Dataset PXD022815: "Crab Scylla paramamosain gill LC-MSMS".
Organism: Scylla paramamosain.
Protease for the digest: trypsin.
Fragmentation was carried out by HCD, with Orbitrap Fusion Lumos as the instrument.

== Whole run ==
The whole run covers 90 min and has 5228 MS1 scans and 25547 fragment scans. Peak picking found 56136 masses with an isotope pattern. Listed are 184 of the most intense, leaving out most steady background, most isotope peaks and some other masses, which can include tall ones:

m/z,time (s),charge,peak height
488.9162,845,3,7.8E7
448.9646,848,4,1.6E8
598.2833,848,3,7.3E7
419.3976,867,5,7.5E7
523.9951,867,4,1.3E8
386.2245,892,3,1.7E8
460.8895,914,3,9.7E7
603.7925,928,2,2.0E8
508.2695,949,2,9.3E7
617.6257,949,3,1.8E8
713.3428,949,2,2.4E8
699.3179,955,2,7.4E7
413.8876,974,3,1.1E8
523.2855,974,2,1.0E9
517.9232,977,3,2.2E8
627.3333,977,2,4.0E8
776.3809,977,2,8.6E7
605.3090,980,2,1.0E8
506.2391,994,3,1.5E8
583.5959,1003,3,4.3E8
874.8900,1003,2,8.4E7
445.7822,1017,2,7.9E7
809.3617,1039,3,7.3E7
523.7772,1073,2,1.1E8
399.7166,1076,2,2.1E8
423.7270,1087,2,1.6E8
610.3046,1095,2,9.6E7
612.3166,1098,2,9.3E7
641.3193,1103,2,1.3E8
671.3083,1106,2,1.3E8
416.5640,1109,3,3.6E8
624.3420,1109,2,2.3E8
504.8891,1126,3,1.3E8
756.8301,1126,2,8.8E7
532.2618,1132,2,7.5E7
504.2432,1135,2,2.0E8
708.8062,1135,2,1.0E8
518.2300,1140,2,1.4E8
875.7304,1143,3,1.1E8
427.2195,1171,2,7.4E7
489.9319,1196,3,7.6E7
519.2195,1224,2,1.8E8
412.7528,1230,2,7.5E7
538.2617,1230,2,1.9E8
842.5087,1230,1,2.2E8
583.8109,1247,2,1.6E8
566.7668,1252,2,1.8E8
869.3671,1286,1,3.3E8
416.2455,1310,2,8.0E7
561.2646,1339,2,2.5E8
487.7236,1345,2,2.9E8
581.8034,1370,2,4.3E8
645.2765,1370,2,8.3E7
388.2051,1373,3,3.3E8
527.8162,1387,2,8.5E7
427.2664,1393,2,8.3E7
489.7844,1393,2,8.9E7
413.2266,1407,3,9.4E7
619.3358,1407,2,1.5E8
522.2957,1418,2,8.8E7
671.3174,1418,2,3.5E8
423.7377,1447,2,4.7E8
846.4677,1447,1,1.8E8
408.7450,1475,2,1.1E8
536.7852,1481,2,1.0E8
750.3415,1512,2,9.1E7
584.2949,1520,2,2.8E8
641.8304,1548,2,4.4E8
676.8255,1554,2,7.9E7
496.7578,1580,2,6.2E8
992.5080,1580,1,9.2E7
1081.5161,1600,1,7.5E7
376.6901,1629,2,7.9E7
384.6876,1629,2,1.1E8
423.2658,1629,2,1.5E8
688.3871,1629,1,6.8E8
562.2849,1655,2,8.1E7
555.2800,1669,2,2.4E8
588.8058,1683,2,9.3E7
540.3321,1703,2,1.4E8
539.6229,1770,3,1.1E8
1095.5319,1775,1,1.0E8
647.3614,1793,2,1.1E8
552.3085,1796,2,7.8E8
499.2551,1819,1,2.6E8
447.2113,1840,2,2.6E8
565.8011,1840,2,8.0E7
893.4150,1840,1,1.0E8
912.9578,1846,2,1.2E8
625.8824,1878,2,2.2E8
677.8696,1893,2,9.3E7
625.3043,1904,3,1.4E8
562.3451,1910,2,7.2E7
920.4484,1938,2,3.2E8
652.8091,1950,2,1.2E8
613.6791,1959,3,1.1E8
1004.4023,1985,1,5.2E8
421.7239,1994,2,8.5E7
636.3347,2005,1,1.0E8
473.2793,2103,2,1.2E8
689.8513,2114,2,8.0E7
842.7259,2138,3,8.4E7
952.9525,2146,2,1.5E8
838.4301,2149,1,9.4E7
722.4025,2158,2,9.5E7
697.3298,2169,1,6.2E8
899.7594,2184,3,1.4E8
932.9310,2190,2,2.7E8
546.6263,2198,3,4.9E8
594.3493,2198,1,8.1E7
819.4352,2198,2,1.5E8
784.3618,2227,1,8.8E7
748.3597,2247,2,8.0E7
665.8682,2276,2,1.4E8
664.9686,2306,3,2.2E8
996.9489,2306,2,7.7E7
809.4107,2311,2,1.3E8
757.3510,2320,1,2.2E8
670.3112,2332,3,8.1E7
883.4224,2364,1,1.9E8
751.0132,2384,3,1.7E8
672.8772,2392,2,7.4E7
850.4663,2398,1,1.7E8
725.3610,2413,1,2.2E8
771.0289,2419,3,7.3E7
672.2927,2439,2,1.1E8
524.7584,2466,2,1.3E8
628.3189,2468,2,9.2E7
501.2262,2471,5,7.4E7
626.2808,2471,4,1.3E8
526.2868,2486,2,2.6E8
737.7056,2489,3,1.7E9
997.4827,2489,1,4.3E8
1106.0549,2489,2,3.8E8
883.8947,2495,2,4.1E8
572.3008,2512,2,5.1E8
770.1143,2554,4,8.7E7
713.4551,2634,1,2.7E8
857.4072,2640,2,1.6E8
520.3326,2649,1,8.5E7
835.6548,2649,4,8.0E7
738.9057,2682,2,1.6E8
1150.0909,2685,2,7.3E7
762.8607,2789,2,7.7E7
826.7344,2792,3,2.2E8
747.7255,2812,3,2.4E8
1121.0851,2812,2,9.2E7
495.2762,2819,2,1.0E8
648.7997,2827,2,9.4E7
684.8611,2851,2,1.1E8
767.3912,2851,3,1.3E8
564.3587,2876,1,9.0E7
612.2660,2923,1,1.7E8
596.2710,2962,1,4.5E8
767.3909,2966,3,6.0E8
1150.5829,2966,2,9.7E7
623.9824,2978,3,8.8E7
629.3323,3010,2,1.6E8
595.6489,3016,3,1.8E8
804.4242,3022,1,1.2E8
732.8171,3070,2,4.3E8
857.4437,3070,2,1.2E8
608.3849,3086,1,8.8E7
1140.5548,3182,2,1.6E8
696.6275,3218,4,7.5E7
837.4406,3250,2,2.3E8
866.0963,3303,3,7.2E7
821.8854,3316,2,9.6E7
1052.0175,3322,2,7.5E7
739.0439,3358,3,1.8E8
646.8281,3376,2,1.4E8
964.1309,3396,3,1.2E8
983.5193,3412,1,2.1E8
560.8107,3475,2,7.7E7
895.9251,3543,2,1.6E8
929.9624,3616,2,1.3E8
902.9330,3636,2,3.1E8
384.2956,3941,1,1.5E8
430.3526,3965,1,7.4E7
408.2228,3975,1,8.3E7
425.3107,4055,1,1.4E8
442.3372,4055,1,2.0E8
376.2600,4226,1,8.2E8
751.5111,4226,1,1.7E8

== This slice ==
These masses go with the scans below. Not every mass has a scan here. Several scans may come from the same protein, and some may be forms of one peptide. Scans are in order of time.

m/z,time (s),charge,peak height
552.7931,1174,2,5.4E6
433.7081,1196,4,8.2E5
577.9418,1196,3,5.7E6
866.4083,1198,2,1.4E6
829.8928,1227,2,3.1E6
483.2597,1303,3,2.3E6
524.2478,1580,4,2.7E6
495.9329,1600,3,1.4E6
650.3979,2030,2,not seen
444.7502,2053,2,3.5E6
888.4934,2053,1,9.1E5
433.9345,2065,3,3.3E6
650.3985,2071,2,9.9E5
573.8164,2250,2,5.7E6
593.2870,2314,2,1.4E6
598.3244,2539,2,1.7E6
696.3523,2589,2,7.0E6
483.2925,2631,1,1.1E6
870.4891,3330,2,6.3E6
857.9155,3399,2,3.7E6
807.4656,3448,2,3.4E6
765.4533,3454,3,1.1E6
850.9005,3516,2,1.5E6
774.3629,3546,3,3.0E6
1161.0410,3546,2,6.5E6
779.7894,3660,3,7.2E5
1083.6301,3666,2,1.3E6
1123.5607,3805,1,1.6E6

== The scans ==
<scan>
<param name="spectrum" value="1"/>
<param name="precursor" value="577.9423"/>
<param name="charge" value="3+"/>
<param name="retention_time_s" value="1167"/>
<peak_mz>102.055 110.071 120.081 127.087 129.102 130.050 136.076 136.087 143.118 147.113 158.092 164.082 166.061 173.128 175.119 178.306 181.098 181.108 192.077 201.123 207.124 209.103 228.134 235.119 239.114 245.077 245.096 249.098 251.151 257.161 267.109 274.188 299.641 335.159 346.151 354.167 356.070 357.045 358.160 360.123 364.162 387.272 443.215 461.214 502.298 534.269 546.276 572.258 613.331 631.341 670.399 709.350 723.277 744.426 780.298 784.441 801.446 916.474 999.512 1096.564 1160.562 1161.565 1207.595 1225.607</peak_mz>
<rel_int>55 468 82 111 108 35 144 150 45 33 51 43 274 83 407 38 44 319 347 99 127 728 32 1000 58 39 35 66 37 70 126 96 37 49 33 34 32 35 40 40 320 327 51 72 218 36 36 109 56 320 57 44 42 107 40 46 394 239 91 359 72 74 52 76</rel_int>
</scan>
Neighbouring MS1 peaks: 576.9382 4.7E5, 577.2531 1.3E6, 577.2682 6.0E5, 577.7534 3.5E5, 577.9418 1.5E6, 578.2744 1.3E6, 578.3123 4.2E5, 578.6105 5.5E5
Top hit: AHPHEPM[Oxidation]DGLEDIVR
Estimated probability: 98%
From: Malic enzyme (O3P69_009374, A0AAW0SV84)
Annotation: y1 at 175.119, y2 at 274.188, y3 at 387.272, y4 at 502.298, y5 at 631.341, y6 at 744.426, y7 at 801.446, y8 at 916.474, y10 at 1160.562, b2 at 209.103, b4 at 443.215, b5 at 572.258, b6++ at 335.159, y1-NH3 at 158.092, y2-NH3 at 257.161, y5-H2O at 613.331, y9-CH4SO at 999.512, y10-CH4SO at 1096.564, y11-CH4SO at 1225.607, a2 at 181.108, HP-CO internal at 207.124, HP internal at 235.119, HE-CO internal at 239.114, ED internal at 245.077, PM[Oxidation] internal at 245.096, HE-H2O internal at 249.098, HE internal at 267.109, PHE-H2O internal at 346.151, LED internal at 358.160, PM[Oxidation]D internal at 360.123, PHE internal at 364.162, PHEP internal at 461.214, PHEPM[Oxidation]D internal at 723.277, imm. E at 102.055, imm. H at 110.071, y10 M+1 at 1161.565

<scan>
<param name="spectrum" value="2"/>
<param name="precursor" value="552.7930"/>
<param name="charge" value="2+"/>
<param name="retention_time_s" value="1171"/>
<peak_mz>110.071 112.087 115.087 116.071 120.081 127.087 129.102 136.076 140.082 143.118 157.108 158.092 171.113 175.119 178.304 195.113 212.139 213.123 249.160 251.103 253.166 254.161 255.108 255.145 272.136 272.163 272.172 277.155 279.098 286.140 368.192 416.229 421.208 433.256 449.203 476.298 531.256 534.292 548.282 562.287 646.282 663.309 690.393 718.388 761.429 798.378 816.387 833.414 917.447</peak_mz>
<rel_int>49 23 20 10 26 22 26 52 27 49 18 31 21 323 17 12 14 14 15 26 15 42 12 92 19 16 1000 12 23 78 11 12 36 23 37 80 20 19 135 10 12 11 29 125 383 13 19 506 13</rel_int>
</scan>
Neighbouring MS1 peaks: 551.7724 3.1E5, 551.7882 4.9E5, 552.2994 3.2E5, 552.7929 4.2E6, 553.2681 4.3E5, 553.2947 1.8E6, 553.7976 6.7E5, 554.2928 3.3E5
Top hit: GIDYLRDPR
Estimated probability: 95%
From: Malic enzyme (O3P69_009374, A0AAW0SV84)
Annotation: y1 at 175.119, y2 at 272.172, b2 at 171.113, b3 at 286.140, b4 at 449.203, b5 at 562.287, b6 at 718.388, b7 at 833.414, y1-H2O at 157.108, y1-NH3 at 158.092, y2-H2O at 254.161, y2-NH3 at 255.145, y7-NH3 at 917.447, b7-NH3 at 816.387, a2 at 143.118, a4 at 421.208, a5 at 534.292, a6 at 690.393, YL-CO internal at 249.160, DY-CO internal at 251.103, RD internal at 272.136, YL internal at 277.155, DY internal at 279.098, YLR internal at 433.256, DYLR internal at 548.282, imm. R-NH3 at 112.087, imm. Y at 136.076

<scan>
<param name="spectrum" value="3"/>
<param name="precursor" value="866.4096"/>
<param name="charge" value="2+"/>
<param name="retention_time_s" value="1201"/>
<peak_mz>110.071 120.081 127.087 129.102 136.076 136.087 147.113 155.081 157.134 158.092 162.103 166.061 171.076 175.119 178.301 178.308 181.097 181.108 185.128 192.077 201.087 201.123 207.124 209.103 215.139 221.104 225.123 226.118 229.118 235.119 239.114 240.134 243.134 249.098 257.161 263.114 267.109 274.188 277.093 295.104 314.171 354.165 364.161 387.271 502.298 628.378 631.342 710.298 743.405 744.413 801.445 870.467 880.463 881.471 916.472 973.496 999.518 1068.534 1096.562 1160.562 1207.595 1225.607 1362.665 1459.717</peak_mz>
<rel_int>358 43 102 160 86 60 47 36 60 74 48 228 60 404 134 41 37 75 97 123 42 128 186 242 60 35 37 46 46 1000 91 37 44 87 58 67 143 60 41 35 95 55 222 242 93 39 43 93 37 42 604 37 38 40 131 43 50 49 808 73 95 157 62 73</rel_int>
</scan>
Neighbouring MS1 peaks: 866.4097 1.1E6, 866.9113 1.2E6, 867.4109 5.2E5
Same neutral mass as scan 1, in a different charge state. Recurring here: that scan's y1, y2, y3, y4, y5, y7, y8 and y10.
Top hit: AHPHEPM[Oxidation]DGLEDIVR
Estimated probability: 95%
From: Malic enzyme (O3P69_009374, A0AAW0SV84)
Annotation: y1 at 175.119, y2 at 274.188, y3 at 387.271, y4 at 502.298, y5 at 631.342, y7 at 801.445, y8 at 916.472, y10 at 1160.562, b2 at 209.103, y1-NH3 at 158.092, y2-NH3 at 257.161, y10-CH4SO at 1096.562, y11-CH4SO at 1225.607, y12-CH4SO at 1362.665, y13-CH4SO at 1459.717, a2 at 181.108, PHE internal at 364.161, imm. H at 110.071

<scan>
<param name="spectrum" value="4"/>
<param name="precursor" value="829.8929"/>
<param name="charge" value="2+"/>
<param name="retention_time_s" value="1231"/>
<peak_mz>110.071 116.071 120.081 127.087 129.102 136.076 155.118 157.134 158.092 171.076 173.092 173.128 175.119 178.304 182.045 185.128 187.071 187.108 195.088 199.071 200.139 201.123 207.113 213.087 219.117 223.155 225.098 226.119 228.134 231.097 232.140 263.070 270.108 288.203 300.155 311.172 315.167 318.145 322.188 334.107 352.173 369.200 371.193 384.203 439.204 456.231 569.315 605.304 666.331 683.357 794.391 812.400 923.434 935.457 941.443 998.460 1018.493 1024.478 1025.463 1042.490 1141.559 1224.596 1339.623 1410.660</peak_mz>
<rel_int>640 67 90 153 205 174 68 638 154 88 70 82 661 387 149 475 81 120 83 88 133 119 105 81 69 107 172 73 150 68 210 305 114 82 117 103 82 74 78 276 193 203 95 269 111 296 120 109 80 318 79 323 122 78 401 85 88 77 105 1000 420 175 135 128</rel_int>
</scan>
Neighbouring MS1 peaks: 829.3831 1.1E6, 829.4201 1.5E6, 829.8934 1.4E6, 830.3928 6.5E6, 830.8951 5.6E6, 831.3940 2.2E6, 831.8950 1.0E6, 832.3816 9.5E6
Top hit: ALADM[Oxidation]VTEENLSHGR
Estimated probability: 99%
From: Malic enzyme (O3P69_009374, A0AAW0SV84)
Annotation: y1 at 175.119, y2 at 232.140, y3 at 369.200, y4 at 456.231, y5 at 569.315, y6 at 683.357, y7 at 812.400, y8 at 941.443, y9 at 1042.490, y10 at 1141.559, b2 at 185.128, b4 at 371.193, y1-NH3 at 158.092, y3-NH3 at 352.173, y4-NH3 at 439.204, y6-NH3 at 666.331, y7-H2O at 794.391, y8-H2O at 923.434, y9-H2O at 1024.478, y9-NH3 at 1025.463, y11-CH4SO at 1224.596, y12-CH4SO at 1339.623, y13-CH4SO at 1410.660, a2 at 157.134, VT-CO internal at 173.128, AD internal at 187.071, HG internal at 195.088, NL-CO internal at 200.139, VT internal at 201.123, TE-H2O internal at 213.087, SH internal at 225.098, NL internal at 228.134, TE internal at 231.097, DM[Oxidation] internal at 263.070, LAD internal at 300.155, NLS internal at 315.167, ADM[Oxidation] internal at 334.107, imm. H at 110.071

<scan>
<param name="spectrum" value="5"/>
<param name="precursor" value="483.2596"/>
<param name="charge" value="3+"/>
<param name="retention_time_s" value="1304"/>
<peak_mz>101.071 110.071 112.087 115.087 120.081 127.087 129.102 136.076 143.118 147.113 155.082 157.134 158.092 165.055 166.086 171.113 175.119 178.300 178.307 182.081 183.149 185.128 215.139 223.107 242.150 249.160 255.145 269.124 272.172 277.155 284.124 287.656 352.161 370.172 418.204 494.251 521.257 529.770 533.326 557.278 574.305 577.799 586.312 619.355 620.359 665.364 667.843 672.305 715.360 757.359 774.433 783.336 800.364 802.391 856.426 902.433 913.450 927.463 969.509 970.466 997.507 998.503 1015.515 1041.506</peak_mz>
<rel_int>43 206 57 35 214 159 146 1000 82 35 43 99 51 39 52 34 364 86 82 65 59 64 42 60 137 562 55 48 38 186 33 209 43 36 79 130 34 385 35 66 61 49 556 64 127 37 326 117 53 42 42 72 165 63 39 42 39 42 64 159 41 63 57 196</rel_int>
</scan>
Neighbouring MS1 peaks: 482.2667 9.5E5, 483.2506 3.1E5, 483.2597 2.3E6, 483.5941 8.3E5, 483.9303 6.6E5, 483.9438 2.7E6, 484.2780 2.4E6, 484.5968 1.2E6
Top hit: IYLAGLQDRNER
Estimated probability: 99%
From: Malic enzyme (O3P69_009374, A0AAW0SV84)
Annotation: y1 at 175.119, y3 at 418.204, y4 at 574.305, y4++ at 287.656, y8++ at 494.251, y9++ at 529.770, y10++ at 586.312, y11++ at 667.843, b2 at 277.155, y1-NH3 at 158.092, y4-NH3 at 557.278, y5-NH3 at 672.305, y6-NH3 at 800.364, y7-NH3 at 913.450, y8-NH3 at 970.466, y9-NH3 at 1041.506, y9-NH3++ at 521.257, y10-NH3++ at 577.799, a2 at 249.160, GL-CO internal at 143.118, LA-CO internal at 157.134, GL internal at 171.113, LA internal at 185.128, LQ internal at 242.150, imm. Q at 101.071, imm. R-NH3 at 112.087, imm. Y at 136.076

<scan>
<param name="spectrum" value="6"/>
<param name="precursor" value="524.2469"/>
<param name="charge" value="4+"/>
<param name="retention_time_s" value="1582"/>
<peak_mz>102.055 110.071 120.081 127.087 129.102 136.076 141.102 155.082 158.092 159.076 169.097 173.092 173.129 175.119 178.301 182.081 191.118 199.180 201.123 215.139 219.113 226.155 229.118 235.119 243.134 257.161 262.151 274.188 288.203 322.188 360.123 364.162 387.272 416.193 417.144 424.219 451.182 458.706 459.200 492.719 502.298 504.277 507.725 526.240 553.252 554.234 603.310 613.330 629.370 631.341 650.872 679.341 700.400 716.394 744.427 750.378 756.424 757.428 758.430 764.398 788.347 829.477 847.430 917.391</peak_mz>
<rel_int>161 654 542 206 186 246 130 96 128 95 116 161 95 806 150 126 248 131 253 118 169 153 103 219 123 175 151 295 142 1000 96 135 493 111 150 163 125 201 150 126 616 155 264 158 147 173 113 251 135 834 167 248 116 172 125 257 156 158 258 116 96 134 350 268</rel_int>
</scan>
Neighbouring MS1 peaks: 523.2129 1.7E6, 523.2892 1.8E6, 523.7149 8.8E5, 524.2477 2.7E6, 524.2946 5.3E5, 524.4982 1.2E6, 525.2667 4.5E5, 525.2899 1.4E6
Relative to scan 1, this peptide measures about 362.15 Da heavier. The peaks in common include that scan's y1, y2, y3, y4, y5 and y6.
Top hit: QSFAHPHEPM[Oxidation]DGLEDIVR
Estimated probability: 90%
From: Malic enzyme (O3P69_009374, A0AAW0SV84)
Annotation: y1 at 175.119, y2 at 274.188, y3 at 387.272, y4 at 502.298, y5 at 631.341, y6 at 744.427, y1-NH3 at 158.092, y2-NH3 at 257.161, y5-H2O at 613.330, b4-H2O at 416.193, b5-H2O at 553.252, b5-NH3 at 554.234, b7-NH3 at 788.347, b8-NH3 at 917.391, b8-H2O++ at 458.706, b8-NH3++ at 459.200, b9-NH3++ at 507.725, FA-CO internal at 191.118, DI-CO internal at 201.123, LE-CO internal at 215.139, FA internal at 219.113, DI internal at 229.118, HP internal at 235.119, LE internal at 243.134, PM[Oxidation]D internal at 360.123, PHE internal at 364.162, PM[Oxidation]DG internal at 417.144, imm. E at 102.055, imm. H at 110.071, imm. F at 120.081

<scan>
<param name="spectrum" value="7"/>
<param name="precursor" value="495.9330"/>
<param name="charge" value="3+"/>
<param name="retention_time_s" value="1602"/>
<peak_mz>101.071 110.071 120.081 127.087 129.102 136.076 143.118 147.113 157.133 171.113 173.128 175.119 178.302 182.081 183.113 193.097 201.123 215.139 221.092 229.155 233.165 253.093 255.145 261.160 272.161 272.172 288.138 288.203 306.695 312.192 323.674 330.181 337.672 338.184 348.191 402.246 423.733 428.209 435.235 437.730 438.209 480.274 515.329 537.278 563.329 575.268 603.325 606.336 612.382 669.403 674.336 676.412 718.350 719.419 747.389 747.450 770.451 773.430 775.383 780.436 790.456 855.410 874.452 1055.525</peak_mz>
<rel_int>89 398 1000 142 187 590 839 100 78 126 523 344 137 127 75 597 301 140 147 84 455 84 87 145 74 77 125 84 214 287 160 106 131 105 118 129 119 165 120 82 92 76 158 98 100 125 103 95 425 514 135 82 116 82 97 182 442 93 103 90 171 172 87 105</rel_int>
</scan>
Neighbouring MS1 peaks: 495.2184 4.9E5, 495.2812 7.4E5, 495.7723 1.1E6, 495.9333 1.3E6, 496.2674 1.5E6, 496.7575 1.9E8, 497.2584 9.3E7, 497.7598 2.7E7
Top hit: GLFISIHDKGHVY
Estimated probability: 85%
From: Malic enzyme (O3P69_009374, A0AAW0SV84)
Annotation: y1 at 182.081, y5 at 603.325, y6 at 718.350, y7 at 855.410, y7++ at 428.209, y9 at 1055.525, b2 at 171.113, a2 at 143.118, FIS-H2O internal at 330.181, SIH internal at 338.184, FIS internal at 348.191, HDKG internal at 438.209, imm. H at 110.071, imm. F at 120.081, imm. Y at 136.076

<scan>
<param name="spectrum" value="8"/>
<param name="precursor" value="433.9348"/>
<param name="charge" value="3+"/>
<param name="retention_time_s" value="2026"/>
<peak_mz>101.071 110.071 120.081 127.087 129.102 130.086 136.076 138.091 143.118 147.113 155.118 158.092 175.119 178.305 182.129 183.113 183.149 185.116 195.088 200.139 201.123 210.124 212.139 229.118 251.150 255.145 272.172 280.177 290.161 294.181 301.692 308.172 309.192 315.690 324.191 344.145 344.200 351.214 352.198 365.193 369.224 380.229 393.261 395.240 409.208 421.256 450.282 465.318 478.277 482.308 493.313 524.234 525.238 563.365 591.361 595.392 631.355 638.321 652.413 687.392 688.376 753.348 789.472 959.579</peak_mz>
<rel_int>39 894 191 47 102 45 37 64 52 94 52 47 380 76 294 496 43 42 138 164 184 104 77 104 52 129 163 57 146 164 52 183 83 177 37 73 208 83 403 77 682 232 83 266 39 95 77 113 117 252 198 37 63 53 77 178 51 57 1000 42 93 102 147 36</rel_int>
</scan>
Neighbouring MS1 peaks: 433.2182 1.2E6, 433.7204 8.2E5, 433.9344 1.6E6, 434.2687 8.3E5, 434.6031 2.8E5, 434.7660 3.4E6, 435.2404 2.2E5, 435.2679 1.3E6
Top hit: QVLGLHGLIPPR
Estimated probability: 99%
From: Malic enzyme (O3P69_009374, A0AAW0SV84)
Annotation: y1 at 175.119, y2 at 272.172, y3 at 369.224, y3++ at 185.116, y4 at 482.308, y5 at 595.392, y6 at 652.413, y7 at 789.472, y7++ at 395.240, y9 at 959.579, y1-NH3 at 158.092, y2-NH3 at 255.145, y3-H2O at 351.214, y3-NH3 at 352.198, b2-H2O at 210.124, b3-NH3 at 324.191, b4-H2O at 380.229, b5-H2O at 493.313, b6-NH3 at 631.355, b6-H2O++ at 315.690, b7-H2O at 687.392, b7-NH3 at 688.376, b7-H2O++ at 344.200, a1 at 101.071, a2 at 200.139, HG internal at 195.088, LH internal at 251.150, GLH internal at 308.172, GLHG internal at 365.193, LGLH internal at 421.256, imm. H at 110.071

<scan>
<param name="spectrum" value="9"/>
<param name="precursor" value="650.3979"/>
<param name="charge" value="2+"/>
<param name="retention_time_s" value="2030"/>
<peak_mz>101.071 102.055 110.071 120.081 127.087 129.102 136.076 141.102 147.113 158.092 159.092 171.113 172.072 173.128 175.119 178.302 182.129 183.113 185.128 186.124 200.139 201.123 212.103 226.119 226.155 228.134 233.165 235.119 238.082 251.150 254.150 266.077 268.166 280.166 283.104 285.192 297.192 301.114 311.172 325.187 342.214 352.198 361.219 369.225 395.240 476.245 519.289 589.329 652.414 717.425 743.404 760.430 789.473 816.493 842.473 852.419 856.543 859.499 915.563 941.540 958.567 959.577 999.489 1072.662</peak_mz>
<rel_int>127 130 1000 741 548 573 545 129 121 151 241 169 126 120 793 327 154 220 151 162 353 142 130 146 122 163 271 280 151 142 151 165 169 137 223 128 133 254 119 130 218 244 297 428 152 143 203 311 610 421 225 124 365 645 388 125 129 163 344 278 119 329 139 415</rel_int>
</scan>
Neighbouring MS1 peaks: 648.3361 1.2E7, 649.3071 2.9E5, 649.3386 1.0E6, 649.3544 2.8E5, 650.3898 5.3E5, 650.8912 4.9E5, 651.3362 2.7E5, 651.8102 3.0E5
The same neutral mass as scan 8, at another charge and at about the same time. Shared peaks include scan 8's y1, y3, y6, y7, y7++ and y9.
Top hit: QVLGLHGLIPPR
Estimated probability: 99%
From: Malic enzyme (O3P69_009374, A0AAW0SV84)
Annotation: y1 at 175.119, y3 at 369.225, y6 at 652.414, y7 at 789.473, y7++ at 395.240, y9 at 959.577, y10 at 1072.662, b2 at 228.134, y1-NH3 at 158.092, y3-NH3 at 352.198, a1 at 101.071, a2 at 200.139, imm. H at 110.071

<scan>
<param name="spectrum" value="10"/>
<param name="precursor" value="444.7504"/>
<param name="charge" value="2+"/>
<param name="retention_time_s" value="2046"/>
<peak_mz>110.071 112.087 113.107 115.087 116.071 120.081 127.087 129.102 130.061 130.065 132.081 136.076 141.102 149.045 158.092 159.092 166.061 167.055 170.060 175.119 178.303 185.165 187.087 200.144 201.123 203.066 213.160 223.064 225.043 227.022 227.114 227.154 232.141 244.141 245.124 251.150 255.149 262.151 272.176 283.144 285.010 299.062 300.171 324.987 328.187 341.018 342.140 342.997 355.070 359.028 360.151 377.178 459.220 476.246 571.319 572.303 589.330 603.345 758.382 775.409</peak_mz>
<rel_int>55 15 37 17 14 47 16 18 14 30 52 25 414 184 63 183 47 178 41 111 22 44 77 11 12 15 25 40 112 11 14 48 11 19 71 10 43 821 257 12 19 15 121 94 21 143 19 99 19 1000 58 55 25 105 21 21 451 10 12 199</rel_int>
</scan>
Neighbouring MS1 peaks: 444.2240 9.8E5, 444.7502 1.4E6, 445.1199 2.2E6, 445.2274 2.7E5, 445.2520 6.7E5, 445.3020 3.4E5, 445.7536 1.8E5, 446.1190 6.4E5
Top hit: IWLVDSR
Estimated probability: 99%
From: Malic enzyme (O3P69_009374, A0AAW0SV84)
Annotation: y1 at 175.119, y2 at 262.151, y3 at 377.178, y4 at 476.246, y5 at 589.330, y6 at 775.409, b2 at 300.171, y1-NH3 at 158.092, y2-H2O at 244.141, y2-NH3 at 245.124, y3-NH3 at 360.151, y4-NH3 at 459.220, y5-H2O at 571.319, y5-NH3 at 572.303, y6-NH3 at 758.382, a2 at 272.176, LV-CO internal at 185.165, DS internal at 203.066, LV internal at 213.160, LVD internal at 328.187, imm. R-NH3 at 112.087, imm. W at 159.092

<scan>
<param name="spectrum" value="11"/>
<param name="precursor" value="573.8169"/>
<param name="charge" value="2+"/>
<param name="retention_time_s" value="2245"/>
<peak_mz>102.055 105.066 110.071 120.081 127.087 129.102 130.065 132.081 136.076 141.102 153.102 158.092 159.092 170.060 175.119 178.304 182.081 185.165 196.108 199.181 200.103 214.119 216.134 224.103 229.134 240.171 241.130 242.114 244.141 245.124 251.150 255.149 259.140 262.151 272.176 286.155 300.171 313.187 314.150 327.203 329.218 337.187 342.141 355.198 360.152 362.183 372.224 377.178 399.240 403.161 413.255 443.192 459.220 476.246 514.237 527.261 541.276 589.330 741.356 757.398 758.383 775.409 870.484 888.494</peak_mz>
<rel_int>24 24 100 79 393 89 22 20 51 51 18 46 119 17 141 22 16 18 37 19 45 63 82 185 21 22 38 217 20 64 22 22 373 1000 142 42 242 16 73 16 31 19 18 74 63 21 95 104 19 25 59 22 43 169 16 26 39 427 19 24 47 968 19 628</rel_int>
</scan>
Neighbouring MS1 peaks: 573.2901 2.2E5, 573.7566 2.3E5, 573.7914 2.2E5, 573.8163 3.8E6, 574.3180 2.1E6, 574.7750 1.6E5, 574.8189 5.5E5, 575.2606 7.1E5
Relative to scan 10, this peptide measures about 258.13 Da heavier. Recurring here: scan 10's y1, y2, y3, y4, y5 and y6.
Top hit: SK[Carbamyl]IWLVDSR
Estimated probability: 85%
From: Malic enzyme (O3P69_009374, A0AAW0SV84)
Annotation: y1 at 175.119, y2 at 262.151, y3 at 377.178, y4 at 476.246, y5 at 589.330, y6 at 775.409, y7 at 888.494, b2 at 259.140, b3 at 372.224, y1-NH3 at 158.092, y2-H2O at 244.141, y2-NH3 at 245.124, y3-NH3 at 360.152, y4-NH3 at 459.220, y6-H2O at 757.398, y6-NH3 at 758.383, y7-H2O at 870.484, b2-H2O at 241.130, b2-NH3 at 242.114, b3-NH3 at 355.198, b4-NH3 at 541.276, IW-CO internal at 272.176, IW internal at 300.171, WLV internal at 399.240, IWL internal at 413.255, imm. W at 159.092

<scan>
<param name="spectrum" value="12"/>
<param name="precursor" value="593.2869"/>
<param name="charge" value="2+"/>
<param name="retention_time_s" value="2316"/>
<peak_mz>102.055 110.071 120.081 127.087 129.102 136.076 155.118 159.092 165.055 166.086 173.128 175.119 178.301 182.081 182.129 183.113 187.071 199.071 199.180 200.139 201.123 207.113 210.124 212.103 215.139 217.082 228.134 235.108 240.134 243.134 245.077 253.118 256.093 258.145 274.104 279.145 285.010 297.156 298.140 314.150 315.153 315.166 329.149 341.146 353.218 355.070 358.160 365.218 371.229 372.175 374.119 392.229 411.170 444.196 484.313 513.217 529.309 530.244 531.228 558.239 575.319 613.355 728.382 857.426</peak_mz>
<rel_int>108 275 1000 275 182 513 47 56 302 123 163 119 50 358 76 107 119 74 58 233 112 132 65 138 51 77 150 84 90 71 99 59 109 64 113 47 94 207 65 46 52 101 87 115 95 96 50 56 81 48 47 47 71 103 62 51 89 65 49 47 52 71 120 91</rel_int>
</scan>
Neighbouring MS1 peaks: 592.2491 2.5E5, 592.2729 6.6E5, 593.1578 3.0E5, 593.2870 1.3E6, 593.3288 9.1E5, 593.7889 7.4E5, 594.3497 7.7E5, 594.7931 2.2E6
Top hit: KELLEDEFY
Estimated probability: 99%
From: Malic enzyme (O3P69_009374, A0AAW0SV84)
Annotation: y1 at 182.081, y2 at 329.149, b2 at 258.145, b3 at 371.229, b4 at 484.313, b5 at 613.355, b6 at 728.382, b7 at 857.426, b2-H2O at 240.134, b3-H2O at 353.218, LED internal at 358.160, EDE internal at 374.119, imm. E at 102.055, imm. F at 120.081, imm. Y at 136.076

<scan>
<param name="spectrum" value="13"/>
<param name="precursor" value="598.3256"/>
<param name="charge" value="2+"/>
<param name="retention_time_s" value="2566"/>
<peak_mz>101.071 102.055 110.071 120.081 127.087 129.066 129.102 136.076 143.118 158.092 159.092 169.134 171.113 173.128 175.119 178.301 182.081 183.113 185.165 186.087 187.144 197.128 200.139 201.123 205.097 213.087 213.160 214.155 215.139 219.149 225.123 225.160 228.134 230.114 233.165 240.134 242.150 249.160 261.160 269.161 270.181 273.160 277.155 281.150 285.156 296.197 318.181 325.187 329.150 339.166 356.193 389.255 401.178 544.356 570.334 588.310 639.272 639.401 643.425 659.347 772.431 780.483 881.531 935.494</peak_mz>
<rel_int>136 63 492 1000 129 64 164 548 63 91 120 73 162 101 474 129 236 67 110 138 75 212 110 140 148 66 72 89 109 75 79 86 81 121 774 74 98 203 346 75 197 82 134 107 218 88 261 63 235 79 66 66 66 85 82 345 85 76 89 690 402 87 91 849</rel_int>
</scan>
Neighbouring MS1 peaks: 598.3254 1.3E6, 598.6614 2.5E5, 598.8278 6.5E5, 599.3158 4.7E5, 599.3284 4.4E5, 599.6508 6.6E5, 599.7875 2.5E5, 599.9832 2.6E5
Top hit: FIYLAGLQDR
Estimated probability: 99%
From: Malic enzyme (O3P69_009374, A0AAW0SV84)
Annotation: y1 at 175.119, y5 at 588.310, y6 at 659.347, y7 at 772.431, y8 at 935.494, b2 at 261.160, y1-NH3 at 158.092, y3-NH3 at 401.178, a2 at 233.165, AG internal at 129.066, GL-CO internal at 143.118, GL internal at 171.113, LQ-CO internal at 214.155, LQ internal at 242.150, IY-CO internal at 249.160, IY internal at 277.155, imm. Q at 101.071, imm. F at 120.081, imm. Y at 136.076

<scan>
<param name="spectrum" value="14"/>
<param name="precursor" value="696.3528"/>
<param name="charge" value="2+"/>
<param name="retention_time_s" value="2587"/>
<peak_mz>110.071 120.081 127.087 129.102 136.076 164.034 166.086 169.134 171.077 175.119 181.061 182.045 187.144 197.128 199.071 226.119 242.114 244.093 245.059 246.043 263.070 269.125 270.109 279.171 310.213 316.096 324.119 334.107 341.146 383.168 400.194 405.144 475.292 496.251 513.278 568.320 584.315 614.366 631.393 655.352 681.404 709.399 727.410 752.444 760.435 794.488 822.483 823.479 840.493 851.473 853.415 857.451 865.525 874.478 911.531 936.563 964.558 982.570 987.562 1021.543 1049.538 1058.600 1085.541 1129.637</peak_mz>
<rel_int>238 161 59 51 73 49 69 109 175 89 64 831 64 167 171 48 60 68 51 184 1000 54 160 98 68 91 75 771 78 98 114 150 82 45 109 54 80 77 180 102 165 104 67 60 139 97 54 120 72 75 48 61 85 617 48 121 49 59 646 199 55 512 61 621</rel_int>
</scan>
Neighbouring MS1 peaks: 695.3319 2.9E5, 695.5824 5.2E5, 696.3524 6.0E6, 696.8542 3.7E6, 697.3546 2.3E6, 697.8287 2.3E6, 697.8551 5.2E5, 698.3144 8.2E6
Top hit: DM[Oxidation]AAINERPVIF
Estimated probability: 99%
From: Malic enzyme (O3P69_009374, A0AAW0SV84)
Annotation: y1 at 166.086, y2 at 279.171, y4 at 475.292, y5 at 631.393, y6 at 760.435, y7 at 874.478, y8 at 987.562, y9 at 1058.600, y10 at 1129.637, b2 at 263.070, b3 at 334.107, b4 at 405.144, y5-NH3 at 614.366, y7-NH3 at 857.451, b2-CH4SO at 199.071, b2-H2O at 245.059, b3-CH4SO at 270.109, b3-H2O at 316.096, b4-CH4SO at 341.146, b8-CH4SO at 853.415, b10-CH4SO at 1049.538, PV-CO internal at 169.134, PV internal at 197.128, NE internal at 244.093, PVI internal at 310.213, NER internal at 400.194, INER internal at 513.278, imm. F at 120.081

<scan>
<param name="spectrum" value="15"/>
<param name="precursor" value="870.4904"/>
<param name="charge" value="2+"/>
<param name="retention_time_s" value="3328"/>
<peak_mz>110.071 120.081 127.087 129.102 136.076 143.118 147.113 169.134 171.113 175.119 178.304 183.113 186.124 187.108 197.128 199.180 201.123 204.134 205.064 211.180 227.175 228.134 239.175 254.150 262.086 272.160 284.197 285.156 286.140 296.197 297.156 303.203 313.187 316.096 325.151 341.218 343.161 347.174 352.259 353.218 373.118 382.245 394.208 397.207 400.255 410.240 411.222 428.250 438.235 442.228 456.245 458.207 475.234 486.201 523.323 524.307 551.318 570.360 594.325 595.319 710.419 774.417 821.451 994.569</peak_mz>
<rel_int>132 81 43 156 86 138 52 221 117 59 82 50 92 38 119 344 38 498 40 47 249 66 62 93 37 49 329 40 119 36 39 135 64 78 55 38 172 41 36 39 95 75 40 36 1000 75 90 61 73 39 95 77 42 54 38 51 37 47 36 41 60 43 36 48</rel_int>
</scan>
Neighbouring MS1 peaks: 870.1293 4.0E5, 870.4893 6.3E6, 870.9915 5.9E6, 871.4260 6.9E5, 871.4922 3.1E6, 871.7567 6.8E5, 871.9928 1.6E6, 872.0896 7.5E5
Top hit: ILGLGDLGVQGM[Oxidation]GIPVGK
Estimated probability: 90%
From: Malic enzyme (O3P69_009374, A0AAW0SV84)
Annotation: y1 at 147.113, y2 at 204.134, y3 at 303.203, y4 at 400.255, y6 at 570.360, y8 at 774.417, b2 at 227.175, b3 at 284.197, y1-H2O at 129.102, y2-H2O at 186.124, y2-NH3 at 187.108, y4-H2O at 382.245, y8-CH4SO at 710.419, y11-CH4SO at 994.569, b6-H2O at 551.318, a2 at 199.180, LG-CO internal at 143.118, PV-CO internal at 169.134, LG internal at 171.113, PV internal at 197.128, GM[Oxidation] internal at 205.064, VQ internal at 228.134, PVG internal at 254.150, GM[Oxidation]G internal at 262.086, GVQ internal at 285.156, LGD internal at 286.140, LGLG internal at 341.218, GLGD internal at 343.161

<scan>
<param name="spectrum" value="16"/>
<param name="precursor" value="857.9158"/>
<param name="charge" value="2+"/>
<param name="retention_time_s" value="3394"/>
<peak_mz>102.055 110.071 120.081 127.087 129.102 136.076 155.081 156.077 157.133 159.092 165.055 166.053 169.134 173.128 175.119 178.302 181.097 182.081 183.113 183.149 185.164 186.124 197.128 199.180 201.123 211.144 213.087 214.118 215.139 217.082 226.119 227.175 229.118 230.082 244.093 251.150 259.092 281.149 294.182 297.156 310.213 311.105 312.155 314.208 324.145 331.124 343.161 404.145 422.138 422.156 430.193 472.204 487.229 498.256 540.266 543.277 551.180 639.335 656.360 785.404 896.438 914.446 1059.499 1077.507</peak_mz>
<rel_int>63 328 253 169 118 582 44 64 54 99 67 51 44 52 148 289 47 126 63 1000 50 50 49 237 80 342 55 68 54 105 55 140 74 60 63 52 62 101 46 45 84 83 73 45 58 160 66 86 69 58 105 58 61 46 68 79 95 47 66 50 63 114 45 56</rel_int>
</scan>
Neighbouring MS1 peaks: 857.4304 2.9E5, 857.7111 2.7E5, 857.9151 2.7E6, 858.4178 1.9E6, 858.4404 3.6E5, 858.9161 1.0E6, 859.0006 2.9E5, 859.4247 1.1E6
Top hit: LLSENVEEYM[Oxidation]PIVY
Estimated probability: 90%
Other candidates: LLSENVEEYMP[Oxidation]IVY (prob. 5%)
The fragments leave the site open.
From: Malic enzyme (O3P69_009374, A0AAW0SV84)
Annotation (best match): y1 at 182.081, y2 at 281.149, b2 at 227.175, b3 at 314.208, b6 at 656.360, b7 at 785.404, b8 at 914.446, b9 at 1077.507, b5-NH3 at 540.266, b6-NH3 at 639.335, b8-H2O at 896.438, b9-H2O at 1059.499, a2 at 199.180, PIV internal at 310.213, SEN internal at 331.124, ENV internal at 343.161, EEY-H2O internal at 404.145, EEY internal at 422.156, SENV internal at 430.193, ENVE internal at 472.204, imm. E at 102.055, imm. Y at 136.076

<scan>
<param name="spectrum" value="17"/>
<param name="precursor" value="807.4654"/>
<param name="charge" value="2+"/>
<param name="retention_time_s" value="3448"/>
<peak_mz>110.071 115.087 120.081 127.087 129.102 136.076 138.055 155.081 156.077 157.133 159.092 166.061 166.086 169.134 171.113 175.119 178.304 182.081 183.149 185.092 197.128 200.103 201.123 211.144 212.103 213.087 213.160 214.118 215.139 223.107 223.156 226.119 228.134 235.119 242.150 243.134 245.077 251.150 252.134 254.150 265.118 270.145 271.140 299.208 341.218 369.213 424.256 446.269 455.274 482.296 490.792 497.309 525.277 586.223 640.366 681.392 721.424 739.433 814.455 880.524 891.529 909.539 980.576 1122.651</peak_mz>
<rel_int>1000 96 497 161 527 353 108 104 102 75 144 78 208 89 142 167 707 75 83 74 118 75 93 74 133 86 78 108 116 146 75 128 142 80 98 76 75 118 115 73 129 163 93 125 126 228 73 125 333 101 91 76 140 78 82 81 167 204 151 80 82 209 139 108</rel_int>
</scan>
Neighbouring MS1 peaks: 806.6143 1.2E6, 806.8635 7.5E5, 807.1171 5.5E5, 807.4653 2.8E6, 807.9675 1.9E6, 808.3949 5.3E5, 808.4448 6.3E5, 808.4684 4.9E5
Top hit: ELKPTAVIGAAAIGGVF
Estimated probability: 85%
From: Malic enzyme (O3P69_009374, A0AAW0SV84)
Annotation: y1 at 166.086, b2 at 243.134, b6 at 640.366, b7 at 739.433, b9 at 909.539, b9++ at 455.274, b10 at 980.576, b10++ at 490.792, b12 at 1122.651, b7-H2O at 721.424, b9-H2O at 891.529, b9-H2O++ at 446.269, a2 at 215.139, GAA internal at 200.103, AAA internal at 214.118, IGG internal at 228.134, IGA internal at 242.150, PTA-H2O internal at 252.134, PTA internal at 270.145, GAAA internal at 271.140, AVIG internal at 341.218, PTAV internal at 369.213, PTAVI internal at 482.296, imm. F at 120.081

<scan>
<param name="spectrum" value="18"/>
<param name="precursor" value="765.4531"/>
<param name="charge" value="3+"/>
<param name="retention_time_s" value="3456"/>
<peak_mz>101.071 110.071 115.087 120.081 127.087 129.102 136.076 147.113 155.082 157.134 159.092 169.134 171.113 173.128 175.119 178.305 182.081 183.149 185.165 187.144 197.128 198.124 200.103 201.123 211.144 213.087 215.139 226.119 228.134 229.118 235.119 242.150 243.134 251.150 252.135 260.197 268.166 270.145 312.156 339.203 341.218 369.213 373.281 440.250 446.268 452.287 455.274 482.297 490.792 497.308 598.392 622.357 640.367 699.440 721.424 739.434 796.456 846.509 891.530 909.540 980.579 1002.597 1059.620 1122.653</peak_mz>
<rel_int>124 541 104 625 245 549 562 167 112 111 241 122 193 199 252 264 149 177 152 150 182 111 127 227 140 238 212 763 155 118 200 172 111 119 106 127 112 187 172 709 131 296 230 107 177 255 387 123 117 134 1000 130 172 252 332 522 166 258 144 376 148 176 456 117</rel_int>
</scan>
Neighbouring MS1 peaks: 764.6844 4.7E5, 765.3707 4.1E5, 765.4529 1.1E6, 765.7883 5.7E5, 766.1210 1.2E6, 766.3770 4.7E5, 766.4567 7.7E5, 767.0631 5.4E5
Relative to scan 17, the neutral mass is about 680.42 Da heavier. Recurring here: scan 17's b2, b6, b7, b9, b9++, b10, b10++ and b12. Shifted by that mass: that scan's y1 to 846.509 (y7 here).
Top hit: ELKPTAVIGAAAIGGVFTPQLLK
Estimated probability: 98%
From: Malic enzyme (O3P69_009374, A0AAW0SV84)
Annotation: y1 at 147.113, y2 at 260.197, y3 at 373.281, y3++ at 187.144, y5 at 598.392, y6 at 699.440, y7 at 846.509, y9 at 1002.597, y10 at 1059.620, b2 at 243.134, b6 at 640.367, b7 at 739.434, b9 at 909.540, b9++ at 455.274, b10 at 980.579, b10++ at 490.792, b12 at 1122.653, y1-H2O at 129.102, y6-H2O++ at 341.218, b6-H2O at 622.357, b7-H2O at 721.424, b9-H2O at 891.530, b9-H2O++ at 446.268, a2 at 215.139, AV internal at 171.113, PQ-CO internal at 198.124, GAA internal at 200.103, PQ internal at 226.119, IGG internal at 228.134, QL internal at 242.150, PTA-H2O internal at 252.135, PTA internal at 270.145, PQL internal at 339.203, PTAV internal at 369.213, TPQL internal at 440.250, PQLL internal at 452.287, PTAVI internal at 482.297, imm. Q at 101.071, imm. F at 120.081

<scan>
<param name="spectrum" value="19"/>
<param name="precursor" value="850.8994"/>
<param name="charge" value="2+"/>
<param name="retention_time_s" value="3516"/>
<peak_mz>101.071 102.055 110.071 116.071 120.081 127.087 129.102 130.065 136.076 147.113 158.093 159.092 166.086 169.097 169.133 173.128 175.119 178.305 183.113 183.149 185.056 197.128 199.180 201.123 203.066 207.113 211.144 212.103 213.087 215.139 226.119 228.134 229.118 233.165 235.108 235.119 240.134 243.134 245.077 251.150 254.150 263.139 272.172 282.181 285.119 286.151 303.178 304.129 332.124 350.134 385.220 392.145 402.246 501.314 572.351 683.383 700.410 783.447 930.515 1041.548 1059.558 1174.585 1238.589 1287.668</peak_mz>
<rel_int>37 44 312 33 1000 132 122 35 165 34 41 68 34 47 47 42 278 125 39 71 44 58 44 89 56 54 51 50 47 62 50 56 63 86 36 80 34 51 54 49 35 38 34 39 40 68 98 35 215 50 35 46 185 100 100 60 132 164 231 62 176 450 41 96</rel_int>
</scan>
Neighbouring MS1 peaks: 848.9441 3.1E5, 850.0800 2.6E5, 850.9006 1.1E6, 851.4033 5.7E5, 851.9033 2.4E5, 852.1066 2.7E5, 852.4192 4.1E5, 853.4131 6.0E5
Top hit: DSFIDEFM[Oxidation]QAVVQR
Estimated probability: 99%
From: Malic enzyme (O3P69_009374, A0AAW0SV84)
Annotation: y1 at 175.119, y2 at 303.178, y3 at 402.246, y4 at 501.314, y5 at 572.351, y6 at 700.410, y10 at 1238.589, b2 at 203.066, b3 at 350.134, y1-NH3 at 158.093, y2-NH3 at 286.151, y3-NH3 at 385.220, y6-NH3 at 683.383, y7-CH4SO at 783.447, y8-CH4SO at 930.515, y9-CH4SO at 1059.558, y10-CH4SO at 1174.585, y11-CH4SO at 1287.668, b2-H2O at 185.056, b3-H2O at 332.124, DEF internal at 392.145, imm. Q at 101.071, imm. E at 102.055, imm. F at 120.081

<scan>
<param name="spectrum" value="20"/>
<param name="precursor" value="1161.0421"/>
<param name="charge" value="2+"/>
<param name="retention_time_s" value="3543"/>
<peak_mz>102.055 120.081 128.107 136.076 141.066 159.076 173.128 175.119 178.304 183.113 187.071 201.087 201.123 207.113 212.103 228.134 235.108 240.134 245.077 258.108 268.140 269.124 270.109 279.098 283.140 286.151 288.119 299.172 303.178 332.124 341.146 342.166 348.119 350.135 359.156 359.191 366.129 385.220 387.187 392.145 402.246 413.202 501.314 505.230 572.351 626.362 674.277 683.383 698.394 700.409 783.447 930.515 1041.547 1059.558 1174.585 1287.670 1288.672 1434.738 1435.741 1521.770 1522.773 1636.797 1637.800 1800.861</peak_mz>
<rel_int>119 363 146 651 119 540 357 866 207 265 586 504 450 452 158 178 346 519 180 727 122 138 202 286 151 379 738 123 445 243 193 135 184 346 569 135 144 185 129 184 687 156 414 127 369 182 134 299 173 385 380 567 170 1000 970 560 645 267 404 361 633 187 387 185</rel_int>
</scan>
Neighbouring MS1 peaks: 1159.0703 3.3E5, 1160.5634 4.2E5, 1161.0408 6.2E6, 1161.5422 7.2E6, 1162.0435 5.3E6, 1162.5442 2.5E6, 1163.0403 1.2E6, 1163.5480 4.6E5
Relative to scan 19, the neutral mass is about 620.29 Da heavier. Shared peaks include scan 19's y1, y2, y3, y4, y5 and y6.
Top hit: VTGEAYDSFIDEFM[Oxidation]QAVVQR
Estimated probability: 90%
From: Malic enzyme (O3P69_009374, A0AAW0SV84)
Annotation: y1 at 175.119, y2 at 303.178, y3 at 402.246, y4 at 501.314, y5 at 572.351, y6 at 700.409, b2 at 201.123, b4 at 387.187, y2-NH3 at 286.151, y3-NH3 at 385.220, y6-NH3 at 683.383, y7-CH4SO at 783.447, y8-CH4SO at 930.515, y9-CH4SO at 1059.558, y10-CH4SO at 1174.585, y11-CH4SO at 1287.670, y12-CH4SO at 1434.738, y13-CH4SO at 1521.770, y14-CH4SO at 1636.797, b2-H2O at 183.113, b3-H2O at 240.134, a2 at 173.128, a4 at 359.191, GEA internal at 258.108, TGE-H2O internal at 270.109, TGE internal at 288.119, QAV internal at 299.172, YDS-H2O internal at 348.119, AYD internal at 350.135, TGEA internal at 359.156, YDS internal at 366.129, DEF internal at 392.145, FIDE internal at 505.230, imm. E at 102.055, imm. F at 120.081, imm. Y at 136.076, y11-CH4SO M+1 at 1288.672, y12-CH4SO M+1 at 1435.741, y13-CH4SO M+1 at 1522.773

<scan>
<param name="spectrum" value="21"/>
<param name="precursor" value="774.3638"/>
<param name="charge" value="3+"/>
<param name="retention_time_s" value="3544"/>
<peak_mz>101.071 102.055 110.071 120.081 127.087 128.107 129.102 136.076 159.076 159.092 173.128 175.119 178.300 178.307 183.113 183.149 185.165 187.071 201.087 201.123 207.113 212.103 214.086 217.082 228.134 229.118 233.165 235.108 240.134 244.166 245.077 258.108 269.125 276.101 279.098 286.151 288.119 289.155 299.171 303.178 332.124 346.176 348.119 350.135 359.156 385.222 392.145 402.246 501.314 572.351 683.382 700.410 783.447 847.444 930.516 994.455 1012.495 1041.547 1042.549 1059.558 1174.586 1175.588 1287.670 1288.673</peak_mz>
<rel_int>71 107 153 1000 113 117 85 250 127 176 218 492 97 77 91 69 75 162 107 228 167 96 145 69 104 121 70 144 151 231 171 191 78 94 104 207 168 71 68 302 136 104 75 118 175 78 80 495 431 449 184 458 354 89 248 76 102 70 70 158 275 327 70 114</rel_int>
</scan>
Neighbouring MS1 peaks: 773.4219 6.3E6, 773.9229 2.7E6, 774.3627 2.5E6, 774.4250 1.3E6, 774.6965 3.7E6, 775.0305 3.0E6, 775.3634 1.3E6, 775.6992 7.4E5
Same neutral mass as scan 20, in a different charge state and at about the same time. Recurring here: that scan's b2, y1, y2, y3, y4, y5 and y6.
Top hit: VTGEAYDSFIDEFM[Oxidation]QAVVQR
Estimated probability: 90%
From: Malic enzyme (O3P69_009374, A0AAW0SV84)
Annotation: y1 at 175.119, y2 at 303.178, y3 at 402.246, y4 at 501.314, y5 at 572.351, y6 at 700.410, y7 at 847.444, b2 at 201.123, y2-NH3 at 286.151, y3-NH3 at 385.222, y6-NH3 at 683.382, y7-CH4SO at 783.447, y8-CH4SO at 930.516, y9-CH4SO at 1059.558, y10-CH4SO at 1174.586, y11-CH4SO at 1287.670, b2-H2O at 183.113, b3-H2O at 240.134, a2 at 173.128, TG internal at 159.076, GE internal at 187.071, EA internal at 201.087, AY-CO internal at 207.113, DE-CO internal at 217.082, VQ internal at 228.134, ID internal at 229.118, AY internal at 235.108, DE internal at 245.077, GEA internal at 258.108, M[Oxidation]Q internal at 276.101, YD internal at 279.098, TGE internal at 288.119, QAV internal at 299.171, AYD internal at 350.135, TGEA internal at 359.156, DEF internal at 392.145, imm. Q at 101.071, imm. E at 102.055, imm. F at 120.081, imm. Y at 136.076, y10-CH4SO M+1 at 1175.588

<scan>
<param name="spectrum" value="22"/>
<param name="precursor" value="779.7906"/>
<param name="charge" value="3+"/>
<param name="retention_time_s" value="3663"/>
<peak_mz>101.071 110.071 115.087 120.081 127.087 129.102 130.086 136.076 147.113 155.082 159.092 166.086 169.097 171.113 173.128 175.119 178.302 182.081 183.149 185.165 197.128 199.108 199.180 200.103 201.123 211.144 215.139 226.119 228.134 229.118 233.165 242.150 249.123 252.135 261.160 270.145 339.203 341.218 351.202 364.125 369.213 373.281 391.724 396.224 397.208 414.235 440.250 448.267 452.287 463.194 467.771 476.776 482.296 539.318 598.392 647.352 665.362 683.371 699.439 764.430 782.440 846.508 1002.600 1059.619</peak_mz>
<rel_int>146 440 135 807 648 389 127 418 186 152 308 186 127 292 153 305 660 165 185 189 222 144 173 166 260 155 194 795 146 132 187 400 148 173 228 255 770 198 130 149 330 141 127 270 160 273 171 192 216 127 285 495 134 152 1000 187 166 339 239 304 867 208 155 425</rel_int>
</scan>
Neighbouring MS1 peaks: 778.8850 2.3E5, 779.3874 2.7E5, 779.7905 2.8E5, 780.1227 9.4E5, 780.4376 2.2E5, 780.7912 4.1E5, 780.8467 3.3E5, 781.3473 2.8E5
Against scan 18, this peptide measures about 43.01 Da heavier. Recurring here: scan 18's y1, y3, y5, y6, y7, y9 and y10. Shifted by that mass, divided by the ion's charge: that scan's b6 to 683.371, b7 to 782.440, b9++ to 476.776.
Top hit: ELK[Carbamyl]PTAVIGAAAIGGVFTPQLLK
Estimated probability: 75%
Other candidates: [Carbamyl]-ELKPTAVIGAAAIGGVFTPQLLK (prob. 10%)
The fragments leave the site open.
From: Malic enzyme (O3P69_009374, A0AAW0SV84)
Annotation (best match): y1 at 147.113, y3 at 373.281, y5 at 598.392, y6 at 699.439, y7 at 846.508, y9 at 1002.600, y10 at 1059.619, b3 at 414.235, b6 at 683.371, b7 at 782.440, b7++ at 391.724, b8++ at 448.267, b9++ at 476.776, y1-H2O at 129.102, y1-NH3 at 130.086, y6-H2O++ at 341.218, b3-H2O at 396.224, b3-NH3 at 397.208, b3-NH3++ at 199.108, b6-H2O at 665.362, b7-H2O at 764.430, b9-H2O++ at 467.771, a2 at 215.139, AV internal at 171.113, GAA internal at 200.103, PQ internal at 226.119, IGG internal at 228.134, QL internal at 242.150, FT internal at 249.123, PTA-H2O internal at 252.135, PTA internal at 270.145, PQL internal at 339.203, PTAV internal at 369.213, TPQL internal at 440.250, PQLL internal at 452.287, PTAVI internal at 482.296, PTAVIG internal at 539.318, imm. Q at 101.071, imm. F at 120.081

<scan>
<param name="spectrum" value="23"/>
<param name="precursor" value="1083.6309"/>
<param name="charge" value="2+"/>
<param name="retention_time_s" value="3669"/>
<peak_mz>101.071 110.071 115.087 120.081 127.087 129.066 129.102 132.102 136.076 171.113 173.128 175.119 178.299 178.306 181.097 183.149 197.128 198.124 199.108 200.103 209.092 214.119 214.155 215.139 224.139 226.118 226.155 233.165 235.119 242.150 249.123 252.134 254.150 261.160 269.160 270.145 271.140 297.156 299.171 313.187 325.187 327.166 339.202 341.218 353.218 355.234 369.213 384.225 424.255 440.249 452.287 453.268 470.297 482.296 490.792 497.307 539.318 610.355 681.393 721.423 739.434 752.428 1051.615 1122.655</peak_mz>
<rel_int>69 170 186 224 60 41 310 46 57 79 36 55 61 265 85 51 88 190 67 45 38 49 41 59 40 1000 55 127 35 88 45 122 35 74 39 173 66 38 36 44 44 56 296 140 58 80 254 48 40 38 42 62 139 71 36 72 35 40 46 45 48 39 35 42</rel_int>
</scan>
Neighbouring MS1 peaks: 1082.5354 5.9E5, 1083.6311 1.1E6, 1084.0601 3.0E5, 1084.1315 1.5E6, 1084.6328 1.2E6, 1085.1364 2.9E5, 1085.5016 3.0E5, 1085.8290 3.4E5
Relative to scan 18, this peptide measures about 128.09 Da lighter. Recurring here: scan 18's b7 and b12. Moved by the same mass: that scan's y2 to 132.102 (y1 here), y5 to 470.297 (y4 here).
Top hit: ELKPTAVIGAAAIGGVFTPQLL
Estimated probability: 60%
From: Malic enzyme (O3P69_009374, A0AAW0SV84), if the peptide is right
Annotation: y1 at 132.102, y4 at 470.297, b7 at 739.434, b11 at 1051.615, b12 at 1122.655, y3-H2O at 355.234, y4-H2O at 452.287, y4-NH3 at 453.268, b3-H2O at 353.218, b7-H2O at 721.423, a2 at 215.139, imm. Q at 101.071, imm. F at 120.081

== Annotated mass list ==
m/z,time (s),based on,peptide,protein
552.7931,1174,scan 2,GIDYLRDPR,Malic enzyme (A0AAW0SV84)
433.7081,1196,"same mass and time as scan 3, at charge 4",AHPHEPM[Oxidation]DGLEDIVR,Malic enzyme (A0AAW0SV84)
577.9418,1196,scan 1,AHPHEPM[Oxidation]DGLEDIVR,Malic enzyme (A0AAW0SV84)
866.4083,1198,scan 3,AHPHEPM[Oxidation]DGLEDIVR,Malic enzyme (A0AAW0SV84)
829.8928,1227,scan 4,ALADM[Oxidation]VTEENLSHGR,Malic enzyme (A0AAW0SV84)
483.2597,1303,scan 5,IYLAGLQDRNER,Malic enzyme (A0AAW0SV84)
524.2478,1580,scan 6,QSFAHPHEPM[Oxidation]DGLEDIVR,Malic enzyme (A0AAW0SV84)
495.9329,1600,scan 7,GLFISIHDKGHVY,Malic enzyme (A0AAW0SV84)
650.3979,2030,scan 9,QVLGLHGLIPPR,Malic enzyme (A0AAW0SV84)
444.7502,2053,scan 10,IWLVDSR,Malic enzyme (A0AAW0SV84)
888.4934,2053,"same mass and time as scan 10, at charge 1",IWLVDSR,Malic enzyme (A0AAW0SV84)
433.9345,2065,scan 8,QVLGLHGLIPPR,Malic enzyme (A0AAW0SV84)
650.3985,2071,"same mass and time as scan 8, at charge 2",QVLGLHGLIPPR,Malic enzyme (A0AAW0SV84)
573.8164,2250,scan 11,SK[Carbamyl]IWLVDSR,Malic enzyme (A0AAW0SV84)
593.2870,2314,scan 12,KELLEDEFY,Malic enzyme (A0AAW0SV84)
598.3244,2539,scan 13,FIYLAGLQDR,Malic enzyme (A0AAW0SV84)
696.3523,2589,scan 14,DM[Oxidation]AAINERPVIF,Malic enzyme (A0AAW0SV84)
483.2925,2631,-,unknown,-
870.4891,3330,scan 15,ILGLGDLGVQGM[Oxidation]GIPVGK,Malic enzyme (A0AAW0SV84)
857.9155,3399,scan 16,LLSENVEEYM[Oxidation]PIVY (site uncertain),Malic enzyme (A0AAW0SV84)
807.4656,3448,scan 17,ELKPTAVIGAAAIGGVF,Malic enzyme (A0AAW0SV84)
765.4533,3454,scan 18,ELKPTAVIGAAAIGGVFTPQLLK,Malic enzyme (A0AAW0SV84)
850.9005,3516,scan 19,DSFIDEFM[Oxidation]QAVVQR,Malic enzyme (A0AAW0SV84)
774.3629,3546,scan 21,VTGEAYDSFIDEFM[Oxidation]QAVVQR,Malic enzyme (A0AAW0SV84)
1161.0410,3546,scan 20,VTGEAYDSFIDEFM[Oxidation]QAVVQR,Malic enzyme (A0AAW0SV84)
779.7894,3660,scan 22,ELK[Carbamyl]PTAVIGAAAIGGVFTPQLLK (site uncertain),Malic enzyme (A0AAW0SV84)
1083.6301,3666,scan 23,ELKPTAVIGAAAIGGVFTPQLL (uncertain),"Malic enzyme (A0AAW0SV84), if the peptide is right"
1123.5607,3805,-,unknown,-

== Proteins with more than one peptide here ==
- Scans 1, 2, 3, 4, 5, 6, 7, 8, 9, 10, 11, 12, 13, 14, 15, 16, 17, 18, 19, 20, 21 and 22: 18 peptides of Malic enzyme (O3P69_009374, A0AAW0SV84). These scans cover residues 49-57, 70-81, 106-118, 123-136, 156-168, 190-207, 234-242, 250-269, 363-371, 388-440 and 519-533 of its 607 residues. Scan 23 may belong here too.